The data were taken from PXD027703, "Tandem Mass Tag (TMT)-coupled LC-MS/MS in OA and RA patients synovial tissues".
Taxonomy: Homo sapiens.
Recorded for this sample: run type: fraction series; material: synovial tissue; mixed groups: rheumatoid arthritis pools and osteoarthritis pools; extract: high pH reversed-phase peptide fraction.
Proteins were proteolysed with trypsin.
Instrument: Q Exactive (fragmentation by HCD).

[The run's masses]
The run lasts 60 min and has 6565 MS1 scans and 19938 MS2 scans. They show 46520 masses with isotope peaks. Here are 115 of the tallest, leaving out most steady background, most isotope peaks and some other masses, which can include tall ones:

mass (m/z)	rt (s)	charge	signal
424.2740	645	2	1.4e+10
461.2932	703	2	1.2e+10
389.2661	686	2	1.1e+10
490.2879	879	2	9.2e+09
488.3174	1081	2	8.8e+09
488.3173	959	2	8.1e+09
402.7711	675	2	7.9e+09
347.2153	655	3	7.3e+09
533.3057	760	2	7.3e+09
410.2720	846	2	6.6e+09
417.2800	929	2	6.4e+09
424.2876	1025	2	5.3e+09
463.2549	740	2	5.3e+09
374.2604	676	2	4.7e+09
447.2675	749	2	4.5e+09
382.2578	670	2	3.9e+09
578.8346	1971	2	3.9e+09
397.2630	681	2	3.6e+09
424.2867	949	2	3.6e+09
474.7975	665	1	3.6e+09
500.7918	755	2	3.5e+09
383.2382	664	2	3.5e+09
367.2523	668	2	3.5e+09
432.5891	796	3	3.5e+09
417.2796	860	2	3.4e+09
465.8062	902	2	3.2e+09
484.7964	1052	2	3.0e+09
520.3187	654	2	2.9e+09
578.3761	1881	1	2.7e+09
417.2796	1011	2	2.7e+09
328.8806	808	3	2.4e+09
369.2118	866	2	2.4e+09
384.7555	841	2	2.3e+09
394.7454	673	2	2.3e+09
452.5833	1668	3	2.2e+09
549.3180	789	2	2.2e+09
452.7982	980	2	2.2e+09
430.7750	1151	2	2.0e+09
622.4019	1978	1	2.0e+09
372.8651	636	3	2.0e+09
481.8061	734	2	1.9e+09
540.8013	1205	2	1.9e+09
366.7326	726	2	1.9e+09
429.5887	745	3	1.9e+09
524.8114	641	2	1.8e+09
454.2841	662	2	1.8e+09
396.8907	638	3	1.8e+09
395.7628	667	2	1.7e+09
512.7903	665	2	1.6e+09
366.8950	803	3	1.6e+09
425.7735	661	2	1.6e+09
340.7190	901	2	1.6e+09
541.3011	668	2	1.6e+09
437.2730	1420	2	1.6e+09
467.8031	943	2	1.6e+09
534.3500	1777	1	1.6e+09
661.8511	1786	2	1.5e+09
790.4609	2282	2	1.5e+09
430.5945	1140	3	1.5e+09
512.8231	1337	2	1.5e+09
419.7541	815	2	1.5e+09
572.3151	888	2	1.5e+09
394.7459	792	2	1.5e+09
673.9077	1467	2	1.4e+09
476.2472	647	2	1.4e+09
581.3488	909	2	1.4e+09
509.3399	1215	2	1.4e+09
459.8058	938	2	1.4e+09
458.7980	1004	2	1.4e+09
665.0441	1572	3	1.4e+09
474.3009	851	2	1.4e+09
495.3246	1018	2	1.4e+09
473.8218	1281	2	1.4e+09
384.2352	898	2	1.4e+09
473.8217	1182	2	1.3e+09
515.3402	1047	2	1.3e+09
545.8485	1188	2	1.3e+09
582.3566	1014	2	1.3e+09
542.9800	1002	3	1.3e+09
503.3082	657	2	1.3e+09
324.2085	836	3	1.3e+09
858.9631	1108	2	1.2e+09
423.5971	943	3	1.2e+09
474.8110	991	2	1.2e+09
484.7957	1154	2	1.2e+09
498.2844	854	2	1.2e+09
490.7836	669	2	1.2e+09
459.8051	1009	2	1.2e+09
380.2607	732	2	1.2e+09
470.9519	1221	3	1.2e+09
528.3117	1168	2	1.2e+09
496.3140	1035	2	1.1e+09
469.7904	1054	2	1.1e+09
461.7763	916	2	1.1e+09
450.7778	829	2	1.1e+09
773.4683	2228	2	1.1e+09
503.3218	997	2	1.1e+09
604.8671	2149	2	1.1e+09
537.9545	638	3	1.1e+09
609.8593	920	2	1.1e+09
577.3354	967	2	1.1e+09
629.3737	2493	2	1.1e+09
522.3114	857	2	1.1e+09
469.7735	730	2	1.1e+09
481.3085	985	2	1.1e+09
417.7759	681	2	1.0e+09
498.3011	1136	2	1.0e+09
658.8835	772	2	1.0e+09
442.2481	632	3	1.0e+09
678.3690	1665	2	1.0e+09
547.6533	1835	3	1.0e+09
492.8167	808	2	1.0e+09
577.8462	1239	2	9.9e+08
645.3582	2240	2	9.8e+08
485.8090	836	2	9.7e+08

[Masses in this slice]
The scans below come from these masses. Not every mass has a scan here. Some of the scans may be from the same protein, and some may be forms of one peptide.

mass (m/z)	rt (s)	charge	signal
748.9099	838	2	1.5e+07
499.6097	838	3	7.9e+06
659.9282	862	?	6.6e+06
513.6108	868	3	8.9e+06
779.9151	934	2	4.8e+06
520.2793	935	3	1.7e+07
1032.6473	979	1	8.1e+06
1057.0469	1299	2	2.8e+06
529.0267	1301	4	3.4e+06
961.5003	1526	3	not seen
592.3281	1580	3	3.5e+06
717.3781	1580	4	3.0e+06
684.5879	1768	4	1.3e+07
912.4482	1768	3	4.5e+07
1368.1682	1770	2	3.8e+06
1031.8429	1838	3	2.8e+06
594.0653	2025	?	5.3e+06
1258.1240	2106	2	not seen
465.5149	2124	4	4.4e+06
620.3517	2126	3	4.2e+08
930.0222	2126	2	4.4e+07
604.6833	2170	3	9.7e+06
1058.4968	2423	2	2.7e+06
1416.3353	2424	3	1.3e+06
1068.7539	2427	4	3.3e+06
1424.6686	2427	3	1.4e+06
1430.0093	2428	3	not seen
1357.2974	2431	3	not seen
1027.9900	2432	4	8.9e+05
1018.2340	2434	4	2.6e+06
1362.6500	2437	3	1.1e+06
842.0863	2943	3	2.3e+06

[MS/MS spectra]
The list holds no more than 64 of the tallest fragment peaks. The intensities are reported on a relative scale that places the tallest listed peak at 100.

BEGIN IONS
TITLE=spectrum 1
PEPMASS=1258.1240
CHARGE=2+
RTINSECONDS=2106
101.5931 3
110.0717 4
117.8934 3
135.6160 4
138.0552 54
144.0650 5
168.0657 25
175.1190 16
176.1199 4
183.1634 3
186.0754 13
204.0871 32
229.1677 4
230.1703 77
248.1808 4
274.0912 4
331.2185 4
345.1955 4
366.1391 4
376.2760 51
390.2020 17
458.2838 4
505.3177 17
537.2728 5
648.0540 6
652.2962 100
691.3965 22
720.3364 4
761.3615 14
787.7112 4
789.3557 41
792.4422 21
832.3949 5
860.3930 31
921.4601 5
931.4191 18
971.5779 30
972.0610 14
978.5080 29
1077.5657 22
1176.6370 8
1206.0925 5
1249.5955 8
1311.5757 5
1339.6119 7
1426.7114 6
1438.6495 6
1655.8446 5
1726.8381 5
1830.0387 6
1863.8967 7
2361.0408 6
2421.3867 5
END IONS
Ions assigned: {"b3": 652.30, "cleaved tag": 230.17, "y1": 376.28, "b4": 789.36, "b5": 860.39, "y6": 978.51, "y3": 691.40, "y7": 1077.57, "y4": 792.44, "b6": 931.42, "b1": 390.20, "y2": 505.32, "a4": 761.36, "parent-NH3²⁺": 1249.60, "y8": 1176.64, "b10": 1339.61, "b11": 1438.65, "y13": 1655.84, "a5": 832.39, "b2": 537.27, "immonium H": 110.07}
Putative peptide: (tmt)-C(cam)FDHAAGTSYVVGETWEK(tmt) (almost certain)

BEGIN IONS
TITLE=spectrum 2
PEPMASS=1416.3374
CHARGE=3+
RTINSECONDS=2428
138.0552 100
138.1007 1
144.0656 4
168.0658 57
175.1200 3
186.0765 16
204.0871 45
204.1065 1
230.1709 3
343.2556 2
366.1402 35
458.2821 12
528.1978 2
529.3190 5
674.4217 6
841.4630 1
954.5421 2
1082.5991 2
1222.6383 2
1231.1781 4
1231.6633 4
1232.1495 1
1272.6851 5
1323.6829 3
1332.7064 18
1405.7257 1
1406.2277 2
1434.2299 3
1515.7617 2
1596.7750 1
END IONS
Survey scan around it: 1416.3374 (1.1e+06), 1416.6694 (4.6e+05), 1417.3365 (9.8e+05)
Ions assigned: {"oxonium HexNAc fragment": 138.06, "oxonium HexNAc-2H2O": 168.07, "oxonium HexNAc": 204.09, "oxonium HexHexNAc": 366.14, "Y1²⁺": 1332.71, "oxonium HexNAc-H2O": 186.08, "b2": 458.28, "y6": 674.42, "b3": 529.32, "oxonium HexNAc fragment": 144.07, "y1": 175.12, "cleaved tag": 230.17, "Y2²⁺": 1434.23, "b1": 343.26, "b8": 1082.60, "b7": 954.54, "oxonium Hex2HexNAc": 528.20, "b6": 841.46}
Putative peptide: (tmt)-LDAPTNLQFVNETDSTVLVR with an N-glycan of about 1785 Da, composition not settled, taking the precursor as the M+1 isotope peak (highly likely)

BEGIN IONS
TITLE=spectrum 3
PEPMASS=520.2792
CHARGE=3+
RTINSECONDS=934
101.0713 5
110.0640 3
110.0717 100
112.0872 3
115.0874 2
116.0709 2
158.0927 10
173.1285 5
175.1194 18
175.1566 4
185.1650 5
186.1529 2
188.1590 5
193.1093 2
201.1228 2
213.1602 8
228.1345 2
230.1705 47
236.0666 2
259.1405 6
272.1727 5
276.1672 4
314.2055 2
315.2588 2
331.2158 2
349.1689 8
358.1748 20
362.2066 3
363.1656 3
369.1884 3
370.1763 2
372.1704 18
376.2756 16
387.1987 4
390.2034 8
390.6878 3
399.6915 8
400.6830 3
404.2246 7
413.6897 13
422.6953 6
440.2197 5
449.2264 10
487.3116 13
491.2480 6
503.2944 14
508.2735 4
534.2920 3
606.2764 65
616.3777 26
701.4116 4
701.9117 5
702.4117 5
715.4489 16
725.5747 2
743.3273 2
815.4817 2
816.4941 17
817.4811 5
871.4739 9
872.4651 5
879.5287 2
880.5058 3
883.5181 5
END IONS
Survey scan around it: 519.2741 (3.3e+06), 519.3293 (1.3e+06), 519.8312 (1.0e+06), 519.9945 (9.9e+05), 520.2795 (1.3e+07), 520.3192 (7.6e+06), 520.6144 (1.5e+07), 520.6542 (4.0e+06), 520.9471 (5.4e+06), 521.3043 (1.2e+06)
Ions assigned: {"immonium H": 110.07, "b3": 606.28, "cleaved tag": 230.17, "y5": 616.38, "y1": 175.12, "b4²⁺": 372.17, "y7": 816.49, "y6": 715.45, "y4": 503.29, "b5-H2O²⁺": 413.69, "y1-NH3": 158.09, "b1": 390.20, "int. VL": 213.16, "y3": 404.22, "b5²⁺": 422.70, "b2": 491.25, "y2-NH3": 259.14, "int. VL-CO": 185.17, "int. TV-CO": 173.13, "immonium Q": 101.07, "y2": 276.17, "y3-NH3": 387.20, "immonium R-NH3": 112.09, "a1": 362.21, "b4-H2O²⁺": 363.17, "int. VQ": 228.13, "int. TV": 201.12, "int. TVL": 314.21}
Putative peptide: (tmt)-C(cam)TDHTVLVQTR (almost certain)

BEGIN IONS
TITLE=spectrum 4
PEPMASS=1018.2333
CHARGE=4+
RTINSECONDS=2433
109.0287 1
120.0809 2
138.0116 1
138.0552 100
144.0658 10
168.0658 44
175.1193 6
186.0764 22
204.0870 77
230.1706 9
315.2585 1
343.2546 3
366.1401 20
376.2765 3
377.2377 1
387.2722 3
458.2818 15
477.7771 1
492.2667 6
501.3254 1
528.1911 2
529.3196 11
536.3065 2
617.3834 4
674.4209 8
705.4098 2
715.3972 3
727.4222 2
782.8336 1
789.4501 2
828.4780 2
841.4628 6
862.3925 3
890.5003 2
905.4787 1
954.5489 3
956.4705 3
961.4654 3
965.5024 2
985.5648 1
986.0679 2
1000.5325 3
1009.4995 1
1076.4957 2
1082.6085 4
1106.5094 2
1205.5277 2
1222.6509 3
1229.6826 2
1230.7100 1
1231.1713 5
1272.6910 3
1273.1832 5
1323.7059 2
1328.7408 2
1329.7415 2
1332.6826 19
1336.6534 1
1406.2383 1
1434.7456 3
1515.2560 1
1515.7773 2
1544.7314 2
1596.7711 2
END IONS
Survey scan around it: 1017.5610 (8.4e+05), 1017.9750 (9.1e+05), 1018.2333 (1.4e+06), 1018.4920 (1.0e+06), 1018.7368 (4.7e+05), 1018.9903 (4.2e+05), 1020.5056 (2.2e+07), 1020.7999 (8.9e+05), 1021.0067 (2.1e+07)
Ions assigned: none
Putative peptide: no confident match

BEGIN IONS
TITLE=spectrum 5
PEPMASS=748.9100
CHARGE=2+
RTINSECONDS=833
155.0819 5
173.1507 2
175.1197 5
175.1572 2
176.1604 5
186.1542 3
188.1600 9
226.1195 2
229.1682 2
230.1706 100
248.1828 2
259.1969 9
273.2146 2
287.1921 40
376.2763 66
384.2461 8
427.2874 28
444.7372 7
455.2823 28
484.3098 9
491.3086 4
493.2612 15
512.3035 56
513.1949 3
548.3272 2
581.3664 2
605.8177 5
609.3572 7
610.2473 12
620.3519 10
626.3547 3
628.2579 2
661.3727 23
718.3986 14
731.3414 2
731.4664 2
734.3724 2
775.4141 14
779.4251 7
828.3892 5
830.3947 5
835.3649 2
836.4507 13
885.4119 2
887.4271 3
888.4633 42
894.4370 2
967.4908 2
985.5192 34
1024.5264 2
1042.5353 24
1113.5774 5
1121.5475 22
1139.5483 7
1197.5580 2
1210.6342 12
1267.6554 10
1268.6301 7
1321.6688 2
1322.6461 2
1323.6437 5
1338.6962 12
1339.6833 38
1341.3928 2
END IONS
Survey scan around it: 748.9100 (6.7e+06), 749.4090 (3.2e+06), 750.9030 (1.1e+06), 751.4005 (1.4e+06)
Ions assigned: {"cleaved tag": 230.17, "y1": 376.28, "b4": 512.30, "y7": 888.46, "b1": 287.19, "y8": 985.52, "a3": 427.29, "b3": 455.28, "y9": 1042.54, "y4": 661.37, "b11": 1121.55, "y8²⁺": 493.26, "y5": 718.40, "y6": 775.41, "b8": 836.45, "y11": 1210.63, "a1": 259.20, "a4": 484.31, "b2": 384.25, "b7": 779.43, "b5": 609.36, "y7²⁺": 444.74, "y10": 1113.58, "y11²⁺": 605.82, "int. GP": 155.08, "y2": 491.31, "int. P(ox)GGP(ox)GD": 513.19, "y3": 548.33, "y9-H2O": 1024.53, "int. PAG": 226.12, "a5": 581.37}
Putative peptide: (tmt)-GPAGPP(ox)GGP(ox)GDK(tmt) (highly likely)

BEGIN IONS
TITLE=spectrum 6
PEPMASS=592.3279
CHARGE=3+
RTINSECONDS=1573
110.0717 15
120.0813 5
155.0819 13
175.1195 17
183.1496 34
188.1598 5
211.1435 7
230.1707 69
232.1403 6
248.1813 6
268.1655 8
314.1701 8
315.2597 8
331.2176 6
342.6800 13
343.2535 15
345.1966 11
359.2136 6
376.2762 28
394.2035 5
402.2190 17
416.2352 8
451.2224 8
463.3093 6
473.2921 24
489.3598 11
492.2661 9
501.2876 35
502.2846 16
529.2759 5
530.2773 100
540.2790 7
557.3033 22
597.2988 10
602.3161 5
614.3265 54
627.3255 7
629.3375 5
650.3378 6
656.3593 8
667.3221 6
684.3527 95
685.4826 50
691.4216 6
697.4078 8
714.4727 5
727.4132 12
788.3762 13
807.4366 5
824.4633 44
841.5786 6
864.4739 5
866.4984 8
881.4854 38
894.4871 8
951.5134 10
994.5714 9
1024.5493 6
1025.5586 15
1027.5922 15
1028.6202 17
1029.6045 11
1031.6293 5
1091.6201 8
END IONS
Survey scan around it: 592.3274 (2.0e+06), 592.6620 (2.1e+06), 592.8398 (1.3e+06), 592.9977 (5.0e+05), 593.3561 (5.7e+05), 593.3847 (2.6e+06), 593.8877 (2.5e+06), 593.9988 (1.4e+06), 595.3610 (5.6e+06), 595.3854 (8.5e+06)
Ions assigned: {"b3": 530.28, "b5": 684.35, "cleaved tag": 230.17, "y6": 614.33, "y8": 824.46, "y9": 881.49, "int. PL-CO": 183.15, "y5": 557.30, "y1": 175.12, "a3": 502.28, "int. PG": 155.08, "y7": 727.41, "b8": 951.51, "y6-NH3": 597.30, "y10": 994.57, "a7": 866.50, "b2": 416.24, "a5": 656.36, "y11": 1091.62, "int. GPL": 268.17, "b7": 894.49, "int. PL": 211.14, "b4": 627.33, "y5-NH3": 540.28, "b1": 359.21, "a1": 331.22, "b5-NH3": 667.32, "y8-NH3": 807.44}
Putative peptide: (tmt)-EGNPGPLGPIGP(ox)P(ox)GVR (more likely than not)

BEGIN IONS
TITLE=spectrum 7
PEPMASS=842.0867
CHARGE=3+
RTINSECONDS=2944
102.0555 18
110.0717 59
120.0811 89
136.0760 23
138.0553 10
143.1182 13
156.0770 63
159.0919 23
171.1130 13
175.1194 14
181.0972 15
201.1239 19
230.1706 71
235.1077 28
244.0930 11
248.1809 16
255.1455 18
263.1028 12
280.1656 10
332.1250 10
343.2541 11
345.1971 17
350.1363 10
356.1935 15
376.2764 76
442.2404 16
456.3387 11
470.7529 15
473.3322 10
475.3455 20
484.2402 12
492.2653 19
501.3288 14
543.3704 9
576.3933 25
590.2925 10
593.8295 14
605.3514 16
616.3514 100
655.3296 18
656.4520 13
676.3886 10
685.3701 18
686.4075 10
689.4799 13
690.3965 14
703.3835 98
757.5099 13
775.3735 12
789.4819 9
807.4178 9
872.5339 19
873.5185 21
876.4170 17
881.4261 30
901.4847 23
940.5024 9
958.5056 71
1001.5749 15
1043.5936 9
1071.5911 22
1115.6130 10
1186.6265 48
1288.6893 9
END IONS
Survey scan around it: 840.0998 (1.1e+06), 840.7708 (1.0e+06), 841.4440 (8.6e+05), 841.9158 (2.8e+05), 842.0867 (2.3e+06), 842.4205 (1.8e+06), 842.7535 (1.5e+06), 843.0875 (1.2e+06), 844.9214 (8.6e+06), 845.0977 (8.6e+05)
Ions assigned: {"b4": 616.35, "b5": 703.38, "immonium F": 120.08, "b8": 958.51, "cleaved tag": 230.17, "y1": 156.08, "immonium H": 110.07, "b10": 1186.63, "int. FS": 235.11, "b7": 901.48, "b9": 1071.59, "int. TV": 201.12, "b5-H2O": 685.37, "y2": 255.15, "y8": 876.42, "y3": 356.19, "b3": 501.33, "int. GL": 171.11, "int. GL-CO": 143.12, "int. DF": 263.10, "y7": 775.37, "int. PTGID": 484.24, "int. DFS-H2O": 332.13, "int. DFS": 350.14, "a3": 473.33, "y5": 590.29, "b8-H2O": 940.50, "a9": 1043.59}
Putative peptide: (tmt)-TGLDSPTGIDFSDITANSFTVH (almost certain)

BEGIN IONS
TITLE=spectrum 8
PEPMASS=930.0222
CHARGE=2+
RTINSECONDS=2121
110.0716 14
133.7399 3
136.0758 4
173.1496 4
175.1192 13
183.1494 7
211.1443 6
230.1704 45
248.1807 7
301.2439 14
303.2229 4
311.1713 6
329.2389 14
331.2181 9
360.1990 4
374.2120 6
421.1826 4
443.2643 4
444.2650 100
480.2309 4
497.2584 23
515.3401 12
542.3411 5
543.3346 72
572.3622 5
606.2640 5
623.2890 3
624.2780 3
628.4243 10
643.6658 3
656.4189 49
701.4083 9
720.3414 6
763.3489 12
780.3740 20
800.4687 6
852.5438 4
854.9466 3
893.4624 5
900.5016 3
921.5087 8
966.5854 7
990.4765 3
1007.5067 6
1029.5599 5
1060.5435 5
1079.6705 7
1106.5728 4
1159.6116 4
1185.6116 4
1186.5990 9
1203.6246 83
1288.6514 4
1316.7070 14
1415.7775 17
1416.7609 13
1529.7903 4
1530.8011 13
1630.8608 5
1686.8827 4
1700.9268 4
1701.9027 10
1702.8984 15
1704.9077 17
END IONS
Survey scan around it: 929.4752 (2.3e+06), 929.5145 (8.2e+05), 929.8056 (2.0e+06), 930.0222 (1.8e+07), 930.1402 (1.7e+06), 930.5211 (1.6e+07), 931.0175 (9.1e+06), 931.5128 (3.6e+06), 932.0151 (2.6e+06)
Ions assigned: {"b2": 444.27, "y11": 1203.62, "b3": 543.33, "b4": 656.42, "cleaved tag": 230.17, "y4": 497.26, "y7": 780.37, "y13": 1415.78, "b1": 329.24, "immonium H": 110.07, "y12": 1316.71, "a1": 301.24, "y14": 1530.80, "y1": 175.12, "a3": 515.34, "y7-NH3": 763.35, "a4": 628.42, "y11-NH3": 1186.60, "parent-NH3²⁺": 921.51, "int. IP-CO": 183.15, "b8": 1079.67, "b7": 966.59, "y9": 1007.51, "int. IP": 211.14, "int. PVN": 311.17, "y8": 893.46, "int. PGEHGQ": 606.26, "y4-NH3": 480.23, "y3": 360.20, "b6": 852.54, "y10": 1106.57, "int. PGEH": 421.18, "y11-H2O": 1185.61, "y9-NH3": 990.48}
Putative peptide: (tmt)-VDVIPVNLPGEHGQR (almost certain)
Further peaks fit a co-eluting peptide: (tmt)-TLQEVTQLSQEAQR [z=2] - y3 374.21, b3 572.36, b4 701.41, b5 800.47, y9 1060.54, y10 1159.61, y11 1288.65, y13 1529.79

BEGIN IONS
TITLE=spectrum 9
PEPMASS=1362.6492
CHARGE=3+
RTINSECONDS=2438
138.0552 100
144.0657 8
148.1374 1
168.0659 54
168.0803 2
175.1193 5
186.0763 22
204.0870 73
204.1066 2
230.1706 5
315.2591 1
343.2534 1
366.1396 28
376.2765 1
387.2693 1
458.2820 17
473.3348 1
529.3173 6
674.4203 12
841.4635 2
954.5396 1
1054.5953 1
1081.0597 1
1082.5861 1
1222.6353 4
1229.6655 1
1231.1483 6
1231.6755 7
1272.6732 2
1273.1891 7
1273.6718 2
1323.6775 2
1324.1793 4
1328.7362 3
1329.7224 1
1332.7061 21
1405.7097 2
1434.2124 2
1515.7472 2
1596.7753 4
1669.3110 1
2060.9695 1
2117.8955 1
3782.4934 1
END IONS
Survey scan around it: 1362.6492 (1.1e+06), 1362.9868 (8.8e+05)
Ions assigned: {"oxonium HexNAc fragment": 138.06, "oxonium HexNAc": 204.09, "oxonium HexNAc-2H2O": 168.07, "oxonium HexHexNAc": 366.14, "oxonium HexNAc-H2O": 186.08, "Y1²⁺": 1332.71, "b2": 458.28, "y6": 674.42, "oxonium HexNAc fragment": 144.07, "b3": 529.32, "Y0²⁺": 1231.15, "cleaved tag": 230.17, "y1": 175.12, "b10": 1328.74, "Y2²⁺": 1434.21, "b6": 841.46, "b1": 343.25, "b8": 1082.59, "b9": 1229.67, "b7": 954.54, "y3": 387.27, "a1": 315.26}
Putative peptide: (tmt)-LDAPTNLQFVNETDSTVLVR plus an N-glycan near 1623 Da; its composition is open, taking the precursor as the M+2 isotope peak (highly likely)

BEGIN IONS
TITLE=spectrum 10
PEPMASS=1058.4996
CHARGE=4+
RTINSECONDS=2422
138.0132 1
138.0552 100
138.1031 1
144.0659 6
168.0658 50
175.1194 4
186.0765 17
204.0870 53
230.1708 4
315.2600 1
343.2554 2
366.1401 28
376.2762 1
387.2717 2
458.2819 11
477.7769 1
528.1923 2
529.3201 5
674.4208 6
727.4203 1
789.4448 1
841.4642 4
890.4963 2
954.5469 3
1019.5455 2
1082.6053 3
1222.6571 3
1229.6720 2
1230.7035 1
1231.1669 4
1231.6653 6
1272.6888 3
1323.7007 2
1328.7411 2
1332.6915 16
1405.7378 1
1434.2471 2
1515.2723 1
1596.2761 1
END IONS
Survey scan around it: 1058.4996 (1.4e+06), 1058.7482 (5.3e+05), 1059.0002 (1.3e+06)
Ions assigned: {"oxonium HexNAc fragment": 138.06, "oxonium HexNAc": 204.09, "oxonium HexNAc-2H2O": 168.07, "oxonium HexHexNAc": 366.14, "oxonium HexNAc-H2O": 186.08, "Y1²⁺": 1332.69, "b2": 458.28, "Y0²⁺ isotope": 1231.67, "oxonium HexNAc fragment": 144.07, "y6": 674.42, "b3": 529.32, "y1": 175.12, "cleaved tag": 230.17, "b6": 841.46, "Y0²⁺": 1231.17, "b7": 954.55, "b8": 1082.61, "Y2²⁺": 1434.25, "b9": 1229.67, "y3": 387.27, "b1": 343.26, "oxonium Hex2HexNAc": 528.19, "y8": 890.50, "y9": 1019.55, "b10": 1328.74, "b5": 727.42, "Y3²⁺": 1515.27, "y7": 789.44, "a1": 315.26, "Y1+Fuc²⁺": 1405.74}
Putative peptide: (tmt)-LDAPTNLQFVN(HexNAc4Hex5Fuc1)ETDSTVLVR via the M+1 peak (highly likely)

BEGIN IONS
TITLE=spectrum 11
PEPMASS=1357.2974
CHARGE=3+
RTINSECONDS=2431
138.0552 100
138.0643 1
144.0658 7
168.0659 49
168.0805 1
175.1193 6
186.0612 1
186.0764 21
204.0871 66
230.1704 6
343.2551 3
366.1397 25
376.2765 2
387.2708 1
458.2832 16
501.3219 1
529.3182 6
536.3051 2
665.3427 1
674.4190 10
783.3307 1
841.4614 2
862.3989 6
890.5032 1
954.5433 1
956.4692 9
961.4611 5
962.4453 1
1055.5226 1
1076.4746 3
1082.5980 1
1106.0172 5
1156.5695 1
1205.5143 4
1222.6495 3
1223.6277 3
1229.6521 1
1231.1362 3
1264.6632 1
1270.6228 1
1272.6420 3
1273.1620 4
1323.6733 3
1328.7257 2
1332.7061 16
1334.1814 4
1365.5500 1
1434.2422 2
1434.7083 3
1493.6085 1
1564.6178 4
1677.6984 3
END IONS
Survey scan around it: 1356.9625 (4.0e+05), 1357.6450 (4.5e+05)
Ions assigned: {"oxonium HexNAc fragment": 138.06, "oxonium HexNAc": 204.09, "oxonium HexNAc-2H2O": 168.07, "oxonium HexHexNAc": 366.14, "oxonium HexNAc-H2O": 186.08, "b2": 458.28, "Y1²⁺": 1332.71, "y6": 674.42, "oxonium HexNAc fragment": 144.07, "cleaved tag": 230.17, "b3": 529.32, "y1": 175.12, "b1": 343.26, "b6": 841.46, "Y2²⁺": 1434.24, "b10": 1328.73, "b8": 1082.60, "y3": 387.27, "y8": 890.50, "b7": 954.54, "b9": 1229.65, "a3": 501.32}
Putative peptide: (tmt)-LDAPTNLQFVNETDSTVLVR carrying about 1607 Da of N-glycan of unsettled composition, taking the precursor as the M+2 isotope peak (highly likely)

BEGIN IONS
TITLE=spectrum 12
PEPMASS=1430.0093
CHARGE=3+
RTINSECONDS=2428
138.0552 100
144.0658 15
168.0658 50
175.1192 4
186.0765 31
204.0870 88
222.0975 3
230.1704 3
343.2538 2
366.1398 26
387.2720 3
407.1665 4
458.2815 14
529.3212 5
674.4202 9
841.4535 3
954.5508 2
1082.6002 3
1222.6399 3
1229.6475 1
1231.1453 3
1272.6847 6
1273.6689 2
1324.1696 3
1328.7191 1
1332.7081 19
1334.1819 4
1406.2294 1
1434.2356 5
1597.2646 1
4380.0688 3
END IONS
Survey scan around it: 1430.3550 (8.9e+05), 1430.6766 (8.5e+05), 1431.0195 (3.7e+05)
Ions assigned: {"oxonium HexNAc fragment": 138.06, "oxonium HexNAc": 204.09, "oxonium HexNAc-2H2O": 168.07, "oxonium HexNAc-H2O": 186.08, "oxonium HexHexNAc": 366.14, "Y1²⁺": 1332.71, "oxonium HexNAc fragment": 144.07, "b2": 458.28, "y6": 674.42, "Y2²⁺": 1434.24, "b3": 529.32, "y1": 175.12, "cleaved tag": 230.17, "Y0²⁺": 1231.15, "b6": 841.45, "y3": 387.27, "b8": 1082.60, "b1": 343.25, "b7": 954.55, "b10": 1328.72}
Putative peptide: (tmt)-LDAPTNLQFVNETDSTVLVR with an N-glycan of about 1826 Da, composition not settled, taking the precursor as the M+1 isotope peak (highly likely)

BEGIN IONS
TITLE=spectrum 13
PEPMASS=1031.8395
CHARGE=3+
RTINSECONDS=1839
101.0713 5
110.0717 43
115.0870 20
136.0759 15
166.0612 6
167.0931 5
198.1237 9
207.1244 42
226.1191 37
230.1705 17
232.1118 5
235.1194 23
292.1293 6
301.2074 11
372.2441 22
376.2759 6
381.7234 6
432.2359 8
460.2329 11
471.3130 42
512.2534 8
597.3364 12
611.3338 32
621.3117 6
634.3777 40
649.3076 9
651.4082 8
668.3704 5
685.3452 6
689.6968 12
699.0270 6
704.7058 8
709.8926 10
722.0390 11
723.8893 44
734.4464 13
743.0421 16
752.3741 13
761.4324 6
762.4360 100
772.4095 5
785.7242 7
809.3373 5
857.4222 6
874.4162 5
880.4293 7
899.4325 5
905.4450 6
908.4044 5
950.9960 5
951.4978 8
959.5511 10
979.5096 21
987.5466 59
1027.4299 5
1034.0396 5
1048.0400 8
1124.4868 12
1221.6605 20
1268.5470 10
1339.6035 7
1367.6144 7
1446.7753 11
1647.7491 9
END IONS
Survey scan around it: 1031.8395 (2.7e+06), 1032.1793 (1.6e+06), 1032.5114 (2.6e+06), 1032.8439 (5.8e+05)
Ions assigned: {"b5": 762.44, "b7": 987.55, "b11²⁺": 723.89, "immonium H": 110.07, "b3": 471.31, "int. PH-CO": 207.12, "b4": 634.38, "int. QP": 226.12, "b9²⁺": 611.33, "int. PH": 235.12, "b2": 372.24, "b16²⁺": 979.51, "b9": 1221.66, "cleaved tag": 230.17, "immonium Y": 136.08, "b11": 1446.78, "b1": 301.21, "int. PQPH": 460.23, "a7": 959.55, "y15": 1647.75, "int. QP-CO": 198.12, "int. PPPYGH": 649.31, "b15²⁺ isotope": 951.50, "b17²⁺": 1048.04, "int. PPPYG": 512.25, "int. PQPHPQ": 685.35, "int. YQ": 292.13, "b15²⁺": 951.00, "immonium Q": 101.07, "b12²⁺": 772.41}
Putative peptide: (tmt)-AAVYQPQPHPQPPPYGHC(cam)VTDSGVVY (highly likely)

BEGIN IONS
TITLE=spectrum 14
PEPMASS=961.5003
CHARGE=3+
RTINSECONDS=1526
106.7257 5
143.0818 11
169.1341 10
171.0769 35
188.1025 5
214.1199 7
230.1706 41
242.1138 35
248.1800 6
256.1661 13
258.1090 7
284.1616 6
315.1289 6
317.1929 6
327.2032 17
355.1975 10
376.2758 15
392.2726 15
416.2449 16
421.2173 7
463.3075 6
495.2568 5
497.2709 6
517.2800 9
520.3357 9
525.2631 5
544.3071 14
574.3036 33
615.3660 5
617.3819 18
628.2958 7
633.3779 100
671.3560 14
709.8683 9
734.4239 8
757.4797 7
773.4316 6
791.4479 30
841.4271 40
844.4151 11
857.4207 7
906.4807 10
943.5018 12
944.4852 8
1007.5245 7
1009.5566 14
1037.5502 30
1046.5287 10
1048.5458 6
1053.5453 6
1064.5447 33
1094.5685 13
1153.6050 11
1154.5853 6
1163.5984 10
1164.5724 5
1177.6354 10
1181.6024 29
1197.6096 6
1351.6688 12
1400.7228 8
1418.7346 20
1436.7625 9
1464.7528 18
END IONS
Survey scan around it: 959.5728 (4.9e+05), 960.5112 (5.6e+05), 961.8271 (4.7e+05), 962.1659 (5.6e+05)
Ions assigned: none
Putative peptide: not identified

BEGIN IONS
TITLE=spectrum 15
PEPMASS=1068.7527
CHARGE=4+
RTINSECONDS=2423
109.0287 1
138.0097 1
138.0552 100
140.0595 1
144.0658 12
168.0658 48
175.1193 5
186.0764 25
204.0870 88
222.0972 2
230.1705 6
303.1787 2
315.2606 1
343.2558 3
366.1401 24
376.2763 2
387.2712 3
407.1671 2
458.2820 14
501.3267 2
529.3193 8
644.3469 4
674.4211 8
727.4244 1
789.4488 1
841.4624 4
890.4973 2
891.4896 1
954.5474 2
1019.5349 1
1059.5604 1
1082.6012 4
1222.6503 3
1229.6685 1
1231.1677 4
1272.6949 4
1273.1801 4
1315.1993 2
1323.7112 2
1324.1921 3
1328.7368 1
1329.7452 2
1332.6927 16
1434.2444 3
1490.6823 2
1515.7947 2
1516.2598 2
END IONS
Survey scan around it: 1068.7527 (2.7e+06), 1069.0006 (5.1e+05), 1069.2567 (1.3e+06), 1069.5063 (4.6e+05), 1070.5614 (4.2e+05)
Ions assigned: {"oxonium HexNAc fragment": 138.06, "oxonium HexNAc": 204.09, "oxonium HexNAc-2H2O": 168.07, "oxonium HexNAc-H2O": 186.08, "oxonium HexHexNAc": 366.14, "Y1²⁺": 1332.69, "b2": 458.28, "oxonium HexNAc fragment": 144.07, "y6": 674.42, "b3": 529.32, "cleaved tag": 230.17, "y1": 175.12, "b6": 841.46, "Y0²⁺": 1231.17, "b8": 1082.60, "Y2²⁺": 1434.24, "y3": 387.27, "b1": 343.26, "b7": 954.55, "y8": 890.50, "b10 isotope": 1329.75, "a3": 501.33, "b10": 1328.74, "b5": 727.42, "y7": 789.45, "b9": 1229.67, "a1": 315.26, "y9": 1019.53}
Putative peptide: (tmt)-LDAPTNLQFVNETDSTVLVR with an N-glycan of about 1810 Da, composition not settled, taking the precursor as the M+1 isotope peak (highly likely)

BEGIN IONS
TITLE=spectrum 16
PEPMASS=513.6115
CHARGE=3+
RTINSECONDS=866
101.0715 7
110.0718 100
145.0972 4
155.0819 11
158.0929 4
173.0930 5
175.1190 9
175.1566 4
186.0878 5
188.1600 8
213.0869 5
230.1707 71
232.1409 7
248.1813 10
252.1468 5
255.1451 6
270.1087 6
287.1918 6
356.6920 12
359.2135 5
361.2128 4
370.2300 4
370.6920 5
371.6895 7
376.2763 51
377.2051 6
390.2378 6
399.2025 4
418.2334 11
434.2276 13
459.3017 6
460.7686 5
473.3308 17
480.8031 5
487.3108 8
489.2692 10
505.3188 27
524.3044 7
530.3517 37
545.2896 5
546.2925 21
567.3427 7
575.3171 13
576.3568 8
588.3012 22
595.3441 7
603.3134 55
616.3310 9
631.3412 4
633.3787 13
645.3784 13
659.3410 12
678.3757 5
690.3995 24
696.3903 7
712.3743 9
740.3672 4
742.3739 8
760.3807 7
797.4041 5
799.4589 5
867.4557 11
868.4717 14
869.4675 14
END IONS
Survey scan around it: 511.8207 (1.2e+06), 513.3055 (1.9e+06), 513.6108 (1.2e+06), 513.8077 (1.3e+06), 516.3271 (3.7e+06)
Ions assigned: {"immonium H": 110.07, "cleaved tag": 230.17, "b5": 603.31, "y1": 376.28, "y3": 530.35, "b4": 546.29, "y2": 473.33, "y4": 645.38, "a5": 575.32, "b2": 418.23, "int. GP": 155.08, "b3": 489.27, "a6": 712.37, "b1": 287.19, "int. GPD": 270.11, "a2": 390.24, "y6": 799.46, "int. AGG": 186.09, "b6²⁺": 370.69, "b7": 797.40, "int. PD": 213.09, "b6": 740.37, "b7²⁺": 399.20}
Putative peptide: (tmt)-GMAGGHGPDGPK(tmt) (almost certain)

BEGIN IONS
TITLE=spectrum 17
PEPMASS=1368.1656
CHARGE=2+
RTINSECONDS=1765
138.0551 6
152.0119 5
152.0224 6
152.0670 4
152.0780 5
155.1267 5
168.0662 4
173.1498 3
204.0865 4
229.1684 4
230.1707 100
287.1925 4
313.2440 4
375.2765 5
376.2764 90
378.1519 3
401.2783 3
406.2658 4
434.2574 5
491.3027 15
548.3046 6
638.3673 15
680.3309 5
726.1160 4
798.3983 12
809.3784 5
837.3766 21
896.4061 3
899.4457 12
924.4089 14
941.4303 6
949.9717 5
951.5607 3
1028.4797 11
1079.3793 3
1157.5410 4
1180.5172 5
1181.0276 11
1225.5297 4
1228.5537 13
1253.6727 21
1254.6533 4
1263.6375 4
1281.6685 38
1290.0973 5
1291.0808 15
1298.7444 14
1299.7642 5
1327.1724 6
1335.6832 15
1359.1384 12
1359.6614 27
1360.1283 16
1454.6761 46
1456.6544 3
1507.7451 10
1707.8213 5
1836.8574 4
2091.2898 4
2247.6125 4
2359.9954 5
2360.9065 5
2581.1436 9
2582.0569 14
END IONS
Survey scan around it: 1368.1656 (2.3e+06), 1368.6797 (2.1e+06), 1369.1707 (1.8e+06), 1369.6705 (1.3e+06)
Ions assigned: {"cleaved tag": 230.17, "y1": 376.28, "y10": 1454.68, "b7": 1281.67, "parent-NH3²⁺": 1359.66, "a7": 1253.67, "b5": 837.38, "y2": 491.30, "y3": 638.37, "b6": 924.41, "y8": 1228.55, "y4": 798.40, "parent-H2O²⁺": 1359.14, "y5": 899.45, "b16²⁺ isotope": 1181.03, "y6": 1028.48, "b9": 1507.75, "b3": 548.30, "b11": 1707.82, "y12²⁺": 949.97, "b2": 434.26, "a5": 809.38, "b16²⁺": 1180.52, "b12": 1836.86, "a2": 406.27, "b7-H2O": 1263.64, "y7": 1157.54, "b1": 287.19, "a6": 896.41}
Putative peptide: (tmt)-GFNC(cam)ESK(tmt)PEAEETC(cam)FDK(tmt) (almost certain)

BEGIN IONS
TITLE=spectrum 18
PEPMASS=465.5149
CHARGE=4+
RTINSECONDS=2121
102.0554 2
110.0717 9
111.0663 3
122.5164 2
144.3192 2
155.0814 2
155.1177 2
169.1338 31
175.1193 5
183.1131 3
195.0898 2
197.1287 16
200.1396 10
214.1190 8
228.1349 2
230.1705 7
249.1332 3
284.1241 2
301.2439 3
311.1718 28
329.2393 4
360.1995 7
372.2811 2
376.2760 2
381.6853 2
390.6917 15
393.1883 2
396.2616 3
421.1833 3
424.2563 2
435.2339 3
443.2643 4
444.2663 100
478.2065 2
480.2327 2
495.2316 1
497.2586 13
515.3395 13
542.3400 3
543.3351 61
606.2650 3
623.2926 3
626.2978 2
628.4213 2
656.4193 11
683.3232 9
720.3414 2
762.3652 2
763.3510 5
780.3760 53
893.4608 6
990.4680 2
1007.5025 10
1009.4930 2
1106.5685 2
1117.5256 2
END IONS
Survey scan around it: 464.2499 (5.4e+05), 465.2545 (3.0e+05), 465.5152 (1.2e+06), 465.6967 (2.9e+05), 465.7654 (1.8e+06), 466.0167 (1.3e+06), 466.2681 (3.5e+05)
Same neutral mass as scan 8, at another charge and at about the same time. The peaks in common include that scan's b4, y1, y3, y4, y7, y8, y9 and y10.
Ions assigned: {"b2": 444.27, "b3": 543.34, "y7": 780.38, "int. PV-CO": 169.13, "int. PVN": 311.17, "int. PV": 197.13, "y7²⁺": 390.69, "y4": 497.26, "a3": 515.34, "b4": 656.42, "int. NL-CO": 200.14, "y9": 1007.50, "immonium H": 110.07, "y6": 683.32, "int. VN": 214.12, "cleaved tag": 230.17, "y3": 360.20, "y8": 893.46, "y7-NH3": 763.35, "y1": 175.12, "b1": 329.24, "a1": 301.24, "int. PGEH": 421.18, "int. PGEHGQ": 606.27, "y4²⁺": 249.13, "int. PGE": 284.12, "y5": 626.30, "int. NL": 228.13, "int. IPVN": 424.26, "int. PGEHG": 478.21, "y9-NH3": 990.47, "y4-NH3": 480.23, "y7-H2O": 762.37, "a4": 628.42, "int. HG": 195.09, "y10": 1106.57, "y7-H2O²⁺": 381.69, "immonium E": 102.06, "int. PG": 155.08}
Putative peptide: (tmt)-VDVIPVNLPGEHGQR (almost certain)

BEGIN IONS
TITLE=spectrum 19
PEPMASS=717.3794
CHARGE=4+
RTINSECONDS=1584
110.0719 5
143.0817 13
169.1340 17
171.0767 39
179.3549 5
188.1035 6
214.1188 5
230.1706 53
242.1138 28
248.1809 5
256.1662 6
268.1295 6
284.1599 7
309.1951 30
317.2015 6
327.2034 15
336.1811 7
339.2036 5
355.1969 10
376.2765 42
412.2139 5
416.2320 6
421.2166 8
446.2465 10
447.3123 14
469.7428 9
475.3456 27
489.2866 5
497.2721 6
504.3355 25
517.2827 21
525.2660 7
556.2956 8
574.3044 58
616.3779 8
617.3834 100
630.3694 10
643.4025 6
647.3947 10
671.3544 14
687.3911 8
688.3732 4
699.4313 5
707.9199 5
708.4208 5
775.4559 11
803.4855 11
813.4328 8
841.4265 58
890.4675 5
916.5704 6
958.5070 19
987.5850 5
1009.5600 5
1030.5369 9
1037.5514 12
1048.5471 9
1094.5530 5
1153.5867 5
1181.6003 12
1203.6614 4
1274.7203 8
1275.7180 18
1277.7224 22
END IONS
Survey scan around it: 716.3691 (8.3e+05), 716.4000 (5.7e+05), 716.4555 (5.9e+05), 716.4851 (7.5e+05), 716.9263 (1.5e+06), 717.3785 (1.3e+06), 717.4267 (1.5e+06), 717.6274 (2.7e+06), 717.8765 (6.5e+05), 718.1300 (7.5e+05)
Ions assigned: {"y4": 617.38, "b7": 841.43, "b4": 574.30, "cleaved tag": 230.17, "y1": 376.28, "int. P(ox)G": 171.08, "y4²⁺": 309.20, "int. P(ox)GA": 242.11, "y3": 504.34, "b3": 517.28, "y2": 447.31, "b5": 671.35, "int. P(ox)G-CO": 143.08, "b11": 1181.60, "b9": 1037.55, "y6": 775.46, "int. LP(ox)GA": 355.20, "y9": 1048.55, "y9-H2O": 1030.54, "b4-H2O": 556.30, "a7": 813.43, "int. P(ox)GL": 284.16, "int. P(ox)GLP(ox)GA": 525.27, "b2": 416.23, "int. GPP(ox)": 268.13, "a9": 1009.56, "a3": 489.29}
Putative peptide: (tmt)-GETGPP(ox)GPVGSP(ox)GLP(ox)GAIGTDGTP(ox)GAK(tmt) (more likely than not)

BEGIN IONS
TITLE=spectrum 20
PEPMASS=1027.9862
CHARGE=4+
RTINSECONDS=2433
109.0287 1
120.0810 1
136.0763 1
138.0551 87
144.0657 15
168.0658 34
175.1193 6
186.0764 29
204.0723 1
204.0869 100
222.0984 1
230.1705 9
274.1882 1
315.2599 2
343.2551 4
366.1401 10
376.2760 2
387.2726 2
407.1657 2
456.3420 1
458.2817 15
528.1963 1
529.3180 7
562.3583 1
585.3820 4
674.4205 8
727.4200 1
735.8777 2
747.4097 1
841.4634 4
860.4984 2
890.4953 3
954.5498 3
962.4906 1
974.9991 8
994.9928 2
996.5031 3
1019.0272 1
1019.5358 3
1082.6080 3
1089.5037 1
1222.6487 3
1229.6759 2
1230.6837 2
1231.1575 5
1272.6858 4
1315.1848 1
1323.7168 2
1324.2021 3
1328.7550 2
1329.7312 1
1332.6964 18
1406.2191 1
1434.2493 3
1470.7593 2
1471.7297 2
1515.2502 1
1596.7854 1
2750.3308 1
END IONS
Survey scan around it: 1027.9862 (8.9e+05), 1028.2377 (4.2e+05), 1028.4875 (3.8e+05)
Ions assigned: {"oxonium HexNAc": 204.09, "oxonium HexNAc fragment": 138.06, "oxonium HexNAc-2H2O": 168.07, "oxonium HexNAc-H2O": 186.08, "Y1²⁺": 1332.70, "oxonium HexNAc fragment": 144.07, "b2": 458.28, "oxonium HexHexNAc": 366.14, "cleaved tag": 230.17, "y6": 674.42, "b3": 529.32, "y1": 175.12, "Y0²⁺": 1231.16, "b6": 841.46, "b1": 343.26, "b7": 954.55, "b8": 1082.61, "Y2²⁺": 1434.25, "y9": 1019.54, "y8": 890.50, "y3": 387.27, "b10": 1328.76, "a1": 315.26, "b9 isotope": 1230.68, "b9": 1229.68, "y2": 274.19, "immonium F": 120.08, "oxonium Hex2HexNAc": 528.20, "b5": 727.42}
Putative peptide: (tmt)-LDAPTNLQFVNETDSTVLVR plus an N-glycan near 1648 Da; its composition is open (highly likely)

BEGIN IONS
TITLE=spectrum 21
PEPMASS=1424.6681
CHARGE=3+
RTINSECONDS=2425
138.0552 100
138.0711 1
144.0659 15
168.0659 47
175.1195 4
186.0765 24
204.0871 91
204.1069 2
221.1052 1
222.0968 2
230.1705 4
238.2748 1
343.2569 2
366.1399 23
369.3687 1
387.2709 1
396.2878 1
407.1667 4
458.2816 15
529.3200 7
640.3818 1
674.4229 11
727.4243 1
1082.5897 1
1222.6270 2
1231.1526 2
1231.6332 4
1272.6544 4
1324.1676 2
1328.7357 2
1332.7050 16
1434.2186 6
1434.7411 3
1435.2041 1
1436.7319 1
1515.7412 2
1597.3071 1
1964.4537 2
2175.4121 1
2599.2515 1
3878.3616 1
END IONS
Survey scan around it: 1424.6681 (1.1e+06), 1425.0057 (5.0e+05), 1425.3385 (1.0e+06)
Ions assigned: {"oxonium HexNAc fragment": 138.06, "oxonium HexNAc": 204.09, "oxonium HexNAc-2H2O": 168.07, "oxonium HexNAc-H2O": 186.08, "oxonium HexHexNAc": 366.14, "Y1²⁺": 1332.71, "oxonium HexNAc fragment": 144.07, "b2": 458.28, "y6": 674.42, "b3": 529.32, "Y2²⁺": 1434.22, "cleaved tag": 230.17, "y1": 175.12, "Y0²⁺": 1231.15, "b1": 343.26, "b10": 1328.74, "b8": 1082.59, "b5": 727.42, "y3": 387.27}
Putative peptide: (tmt)-LDAPTNLQFVNETDSTVLVR, glycosylated (about 1810 Da of glycan, composition uncertain), taking the precursor as the M+1 isotope peak (highly likely)

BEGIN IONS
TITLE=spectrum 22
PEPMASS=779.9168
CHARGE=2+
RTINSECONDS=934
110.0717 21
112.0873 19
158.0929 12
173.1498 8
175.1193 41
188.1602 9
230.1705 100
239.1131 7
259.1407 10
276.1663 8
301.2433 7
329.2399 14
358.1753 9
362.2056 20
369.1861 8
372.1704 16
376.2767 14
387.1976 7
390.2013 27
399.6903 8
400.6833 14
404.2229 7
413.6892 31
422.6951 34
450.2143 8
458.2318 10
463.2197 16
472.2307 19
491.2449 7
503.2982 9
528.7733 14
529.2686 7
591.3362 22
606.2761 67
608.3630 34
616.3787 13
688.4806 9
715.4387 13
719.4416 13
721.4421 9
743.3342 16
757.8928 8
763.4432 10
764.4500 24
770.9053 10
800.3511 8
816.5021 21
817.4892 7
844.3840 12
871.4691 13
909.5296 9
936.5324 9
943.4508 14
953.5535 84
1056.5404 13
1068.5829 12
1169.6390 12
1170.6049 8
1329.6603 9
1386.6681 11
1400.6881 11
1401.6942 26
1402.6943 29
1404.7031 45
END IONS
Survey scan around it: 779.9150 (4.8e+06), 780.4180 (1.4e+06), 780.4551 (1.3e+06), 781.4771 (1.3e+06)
The same neutral mass as scan 3, in a different charge state and at about the same time. Recurring here: that scan's b5²⁺, y1, y2, y3, y4, y5, y6 and y7.
Ions assigned: {"cleaved tag": 230.17, "y8": 953.55, "b3": 606.28, "y1": 175.12, "b5²⁺": 422.70, "b5-H2O²⁺": 413.69, "b1": 390.20, "immonium H": 110.07, "y7": 816.50, "a1": 362.21, "immonium R-NH3": 112.09, "b6²⁺": 472.23, "b4": 743.33, "b6-H2O²⁺": 463.22, "b6": 943.45, "b7²⁺": 528.77, "b7": 1056.54, "y6": 715.44, "y5": 616.38, "y1-NH3": 158.09, "y10": 1169.64, "b5": 844.38, "y9": 1068.58, "y2-NH3": 259.14, "parent-H2O²⁺": 770.91, "y4": 503.30, "y8-NH3": 936.53, "y2": 276.17, "int. HT": 239.11, "b2": 491.24, "y3": 404.22, "y3-NH3": 387.20}
Putative peptide: (tmt)-C(cam)TDHTVLVQTR (almost certain)

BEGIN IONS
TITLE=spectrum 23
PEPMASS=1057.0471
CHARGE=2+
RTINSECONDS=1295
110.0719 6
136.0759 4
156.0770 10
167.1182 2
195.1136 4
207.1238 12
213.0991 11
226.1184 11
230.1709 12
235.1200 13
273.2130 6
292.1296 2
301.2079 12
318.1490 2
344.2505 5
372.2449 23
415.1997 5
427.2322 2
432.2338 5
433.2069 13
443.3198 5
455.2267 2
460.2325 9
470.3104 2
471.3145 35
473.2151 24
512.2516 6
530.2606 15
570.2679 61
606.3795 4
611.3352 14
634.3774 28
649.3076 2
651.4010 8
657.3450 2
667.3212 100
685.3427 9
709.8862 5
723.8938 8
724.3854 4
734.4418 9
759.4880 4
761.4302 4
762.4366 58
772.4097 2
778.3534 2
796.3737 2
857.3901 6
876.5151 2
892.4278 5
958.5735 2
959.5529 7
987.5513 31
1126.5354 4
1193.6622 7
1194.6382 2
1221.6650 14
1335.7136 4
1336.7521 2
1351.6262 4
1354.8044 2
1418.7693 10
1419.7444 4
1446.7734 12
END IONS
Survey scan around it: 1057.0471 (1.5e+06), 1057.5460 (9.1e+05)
Relative to scan 13, the neutral mass is about 980.42 Da lighter. Shared peaks include that scan's b4, b5, b7, b9, b9²⁺, b11, b11²⁺ and b12²⁺. Moved by the same mass: that scan's y15 to 667.32 (y6 here).
Ions assigned: {"y6": 667.32, "y5": 570.27, "b5": 762.44, "b3": 471.31, "b7": 987.55, "b4": 634.38, "y4": 473.22, "b2": 372.24, "b9": 1221.67, "b9²⁺": 611.34, "int. PH": 235.12, "int. PH-CO": 207.12, "b11": 1446.77, "cleaved tag": 230.17, "b1": 301.21, "int. QP": 226.12, "y2": 213.10, "a11": 1418.77, "y1": 156.08, "a5": 734.44, "int. PQPH": 460.23, "int. PQPHPQ": 685.34, "b11²⁺": 723.89, "a7": 959.55, "a9": 1193.66, "int. PPPYG": 512.25, "immonium H": 110.07, "a1": 273.21, "y8": 892.43, "a3": 443.32, "a2": 344.25, "int. PPYG": 415.20, "immonium Y": 136.08, "int. PP": 195.11, "a4": 606.38, "y10": 1126.54, "int. YQ": 292.13, "b12²⁺": 772.41, "int. PPPY": 455.23, "y7-NH3": 778.35, "int. PP-CO": 167.12}
Putative peptide: (tmt)-AAVYQPQPHPQPPPYGH (almost certain)

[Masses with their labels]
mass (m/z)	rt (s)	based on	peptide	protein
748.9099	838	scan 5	(tmt)-GPAGPP(ox)GGP(ox)GDK(tmt)	COL5A2
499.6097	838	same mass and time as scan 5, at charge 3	(tmt)-GPAGPP(ox)GGP(ox)GDK(tmt)	COL5A2
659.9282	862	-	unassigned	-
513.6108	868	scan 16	(tmt)-GMAGGHGPDGPK(tmt)	COL5A2
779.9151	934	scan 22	(tmt)-C(cam)TDHTVLVQTR	FN1
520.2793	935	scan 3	(tmt)-C(cam)TDHTVLVQTR	FN1
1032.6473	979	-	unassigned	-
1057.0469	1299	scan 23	(tmt)-AAVYQPQPHPQPPPYGH	FN1
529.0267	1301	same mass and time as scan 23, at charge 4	(tmt)-AAVYQPQPHPQPPPYGH	FN1
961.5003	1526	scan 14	unassigned	-
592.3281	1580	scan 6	(tmt)-EGNPGPLGPIGP(ox)P(ox)GVR (uncertain)	COL5A2, if the peptide is right
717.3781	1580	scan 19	(tmt)-GETGPP(ox)GPVGSP(ox)GLP(ox)GAIGTDGTP(ox)GAK(tmt) (uncertain)	COL5A2, if the peptide is right
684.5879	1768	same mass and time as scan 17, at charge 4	(tmt)-GFNC(cam)ESK(tmt)PEAEETC(cam)FDK(tmt)	FN1
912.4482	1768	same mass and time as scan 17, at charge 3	(tmt)-GFNC(cam)ESK(tmt)PEAEETC(cam)FDK(tmt)	FN1
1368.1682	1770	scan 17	(tmt)-GFNC(cam)ESK(tmt)PEAEETC(cam)FDK(tmt)	FN1
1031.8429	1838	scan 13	(tmt)-AAVYQPQPHPQPPPYGHC(cam)VTDSGVVY	FN1
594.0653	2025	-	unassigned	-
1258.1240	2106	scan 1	(tmt)-C(cam)FDHAAGTSYVVGETWEK(tmt)	FN1
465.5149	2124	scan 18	(tmt)-VDVIPVNLPGEHGQR	FN1
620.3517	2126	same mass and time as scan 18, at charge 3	(tmt)-VDVIPVNLPGEHGQR	FN1
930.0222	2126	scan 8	(tmt)-VDVIPVNLPGEHGQR	FN1
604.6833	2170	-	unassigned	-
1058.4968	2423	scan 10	(tmt)-LDAPTNLQFVN(HexNAc4Hex5Fuc1)ETDSTVLVR via the M+1 peak	FN1
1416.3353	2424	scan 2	(tmt)-LDAPTNLQFVNETDSTVLVR, glycosylated (about 1785 Da of glycan, composition uncertain), taking the precursor as the M+1 isotope peak	FN1
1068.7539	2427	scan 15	(tmt)-LDAPTNLQFVNETDSTVLVR with an N-glycan of about 1810 Da, composition not settled, taking the precursor as the M+1 isotope peak	FN1
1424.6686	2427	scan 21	(tmt)-LDAPTNLQFVNETDSTVLVR with an N-glycan of about 1810 Da, composition not settled, taking the precursor as the M+1 isotope peak	FN1
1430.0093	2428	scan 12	(tmt)-LDAPTNLQFVNETDSTVLVR plus an N-glycan near 1826 Da; its composition is open, taking the precursor as the M+1 isotope peak	FN1
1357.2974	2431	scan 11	(tmt)-LDAPTNLQFVNETDSTVLVR plus an N-glycan near 1607 Da; its composition is open, taking the precursor as the M+2 isotope peak	FN1
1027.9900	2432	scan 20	(tmt)-LDAPTNLQFVNETDSTVLVR, glycosylated (about 1648 Da of glycan, composition uncertain)	FN1
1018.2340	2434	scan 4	unassigned	-
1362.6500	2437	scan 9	(tmt)-LDAPTNLQFVNETDSTVLVR, glycosylated (about 1623 Da of glycan, composition uncertain), taking the precursor as the M+2 isotope peak	FN1
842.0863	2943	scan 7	(tmt)-TGLDSPTGIDFSDITANSFTVH	FN1

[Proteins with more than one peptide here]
- Scans 1, 2, 3, 7, 8, 9, 10, 11, 12, 13, 15, 17, 18, 20, 21, 22 and 23: 8 peptides of Fibronectin (FN1, P02751). These scans cover residues 84-100, 186-203, 291-316, 401-411, 939-953, 997-1016 and 1447-1468 of its 2477 residues.
- Scans 5 and 16: 2 peptides of Collagen alpha-2(V) chain (COL5A2, P05997). These scans cover residues 732-743 and 957-968 of its 1499 residues. Scans 6 and 19 may belong here too.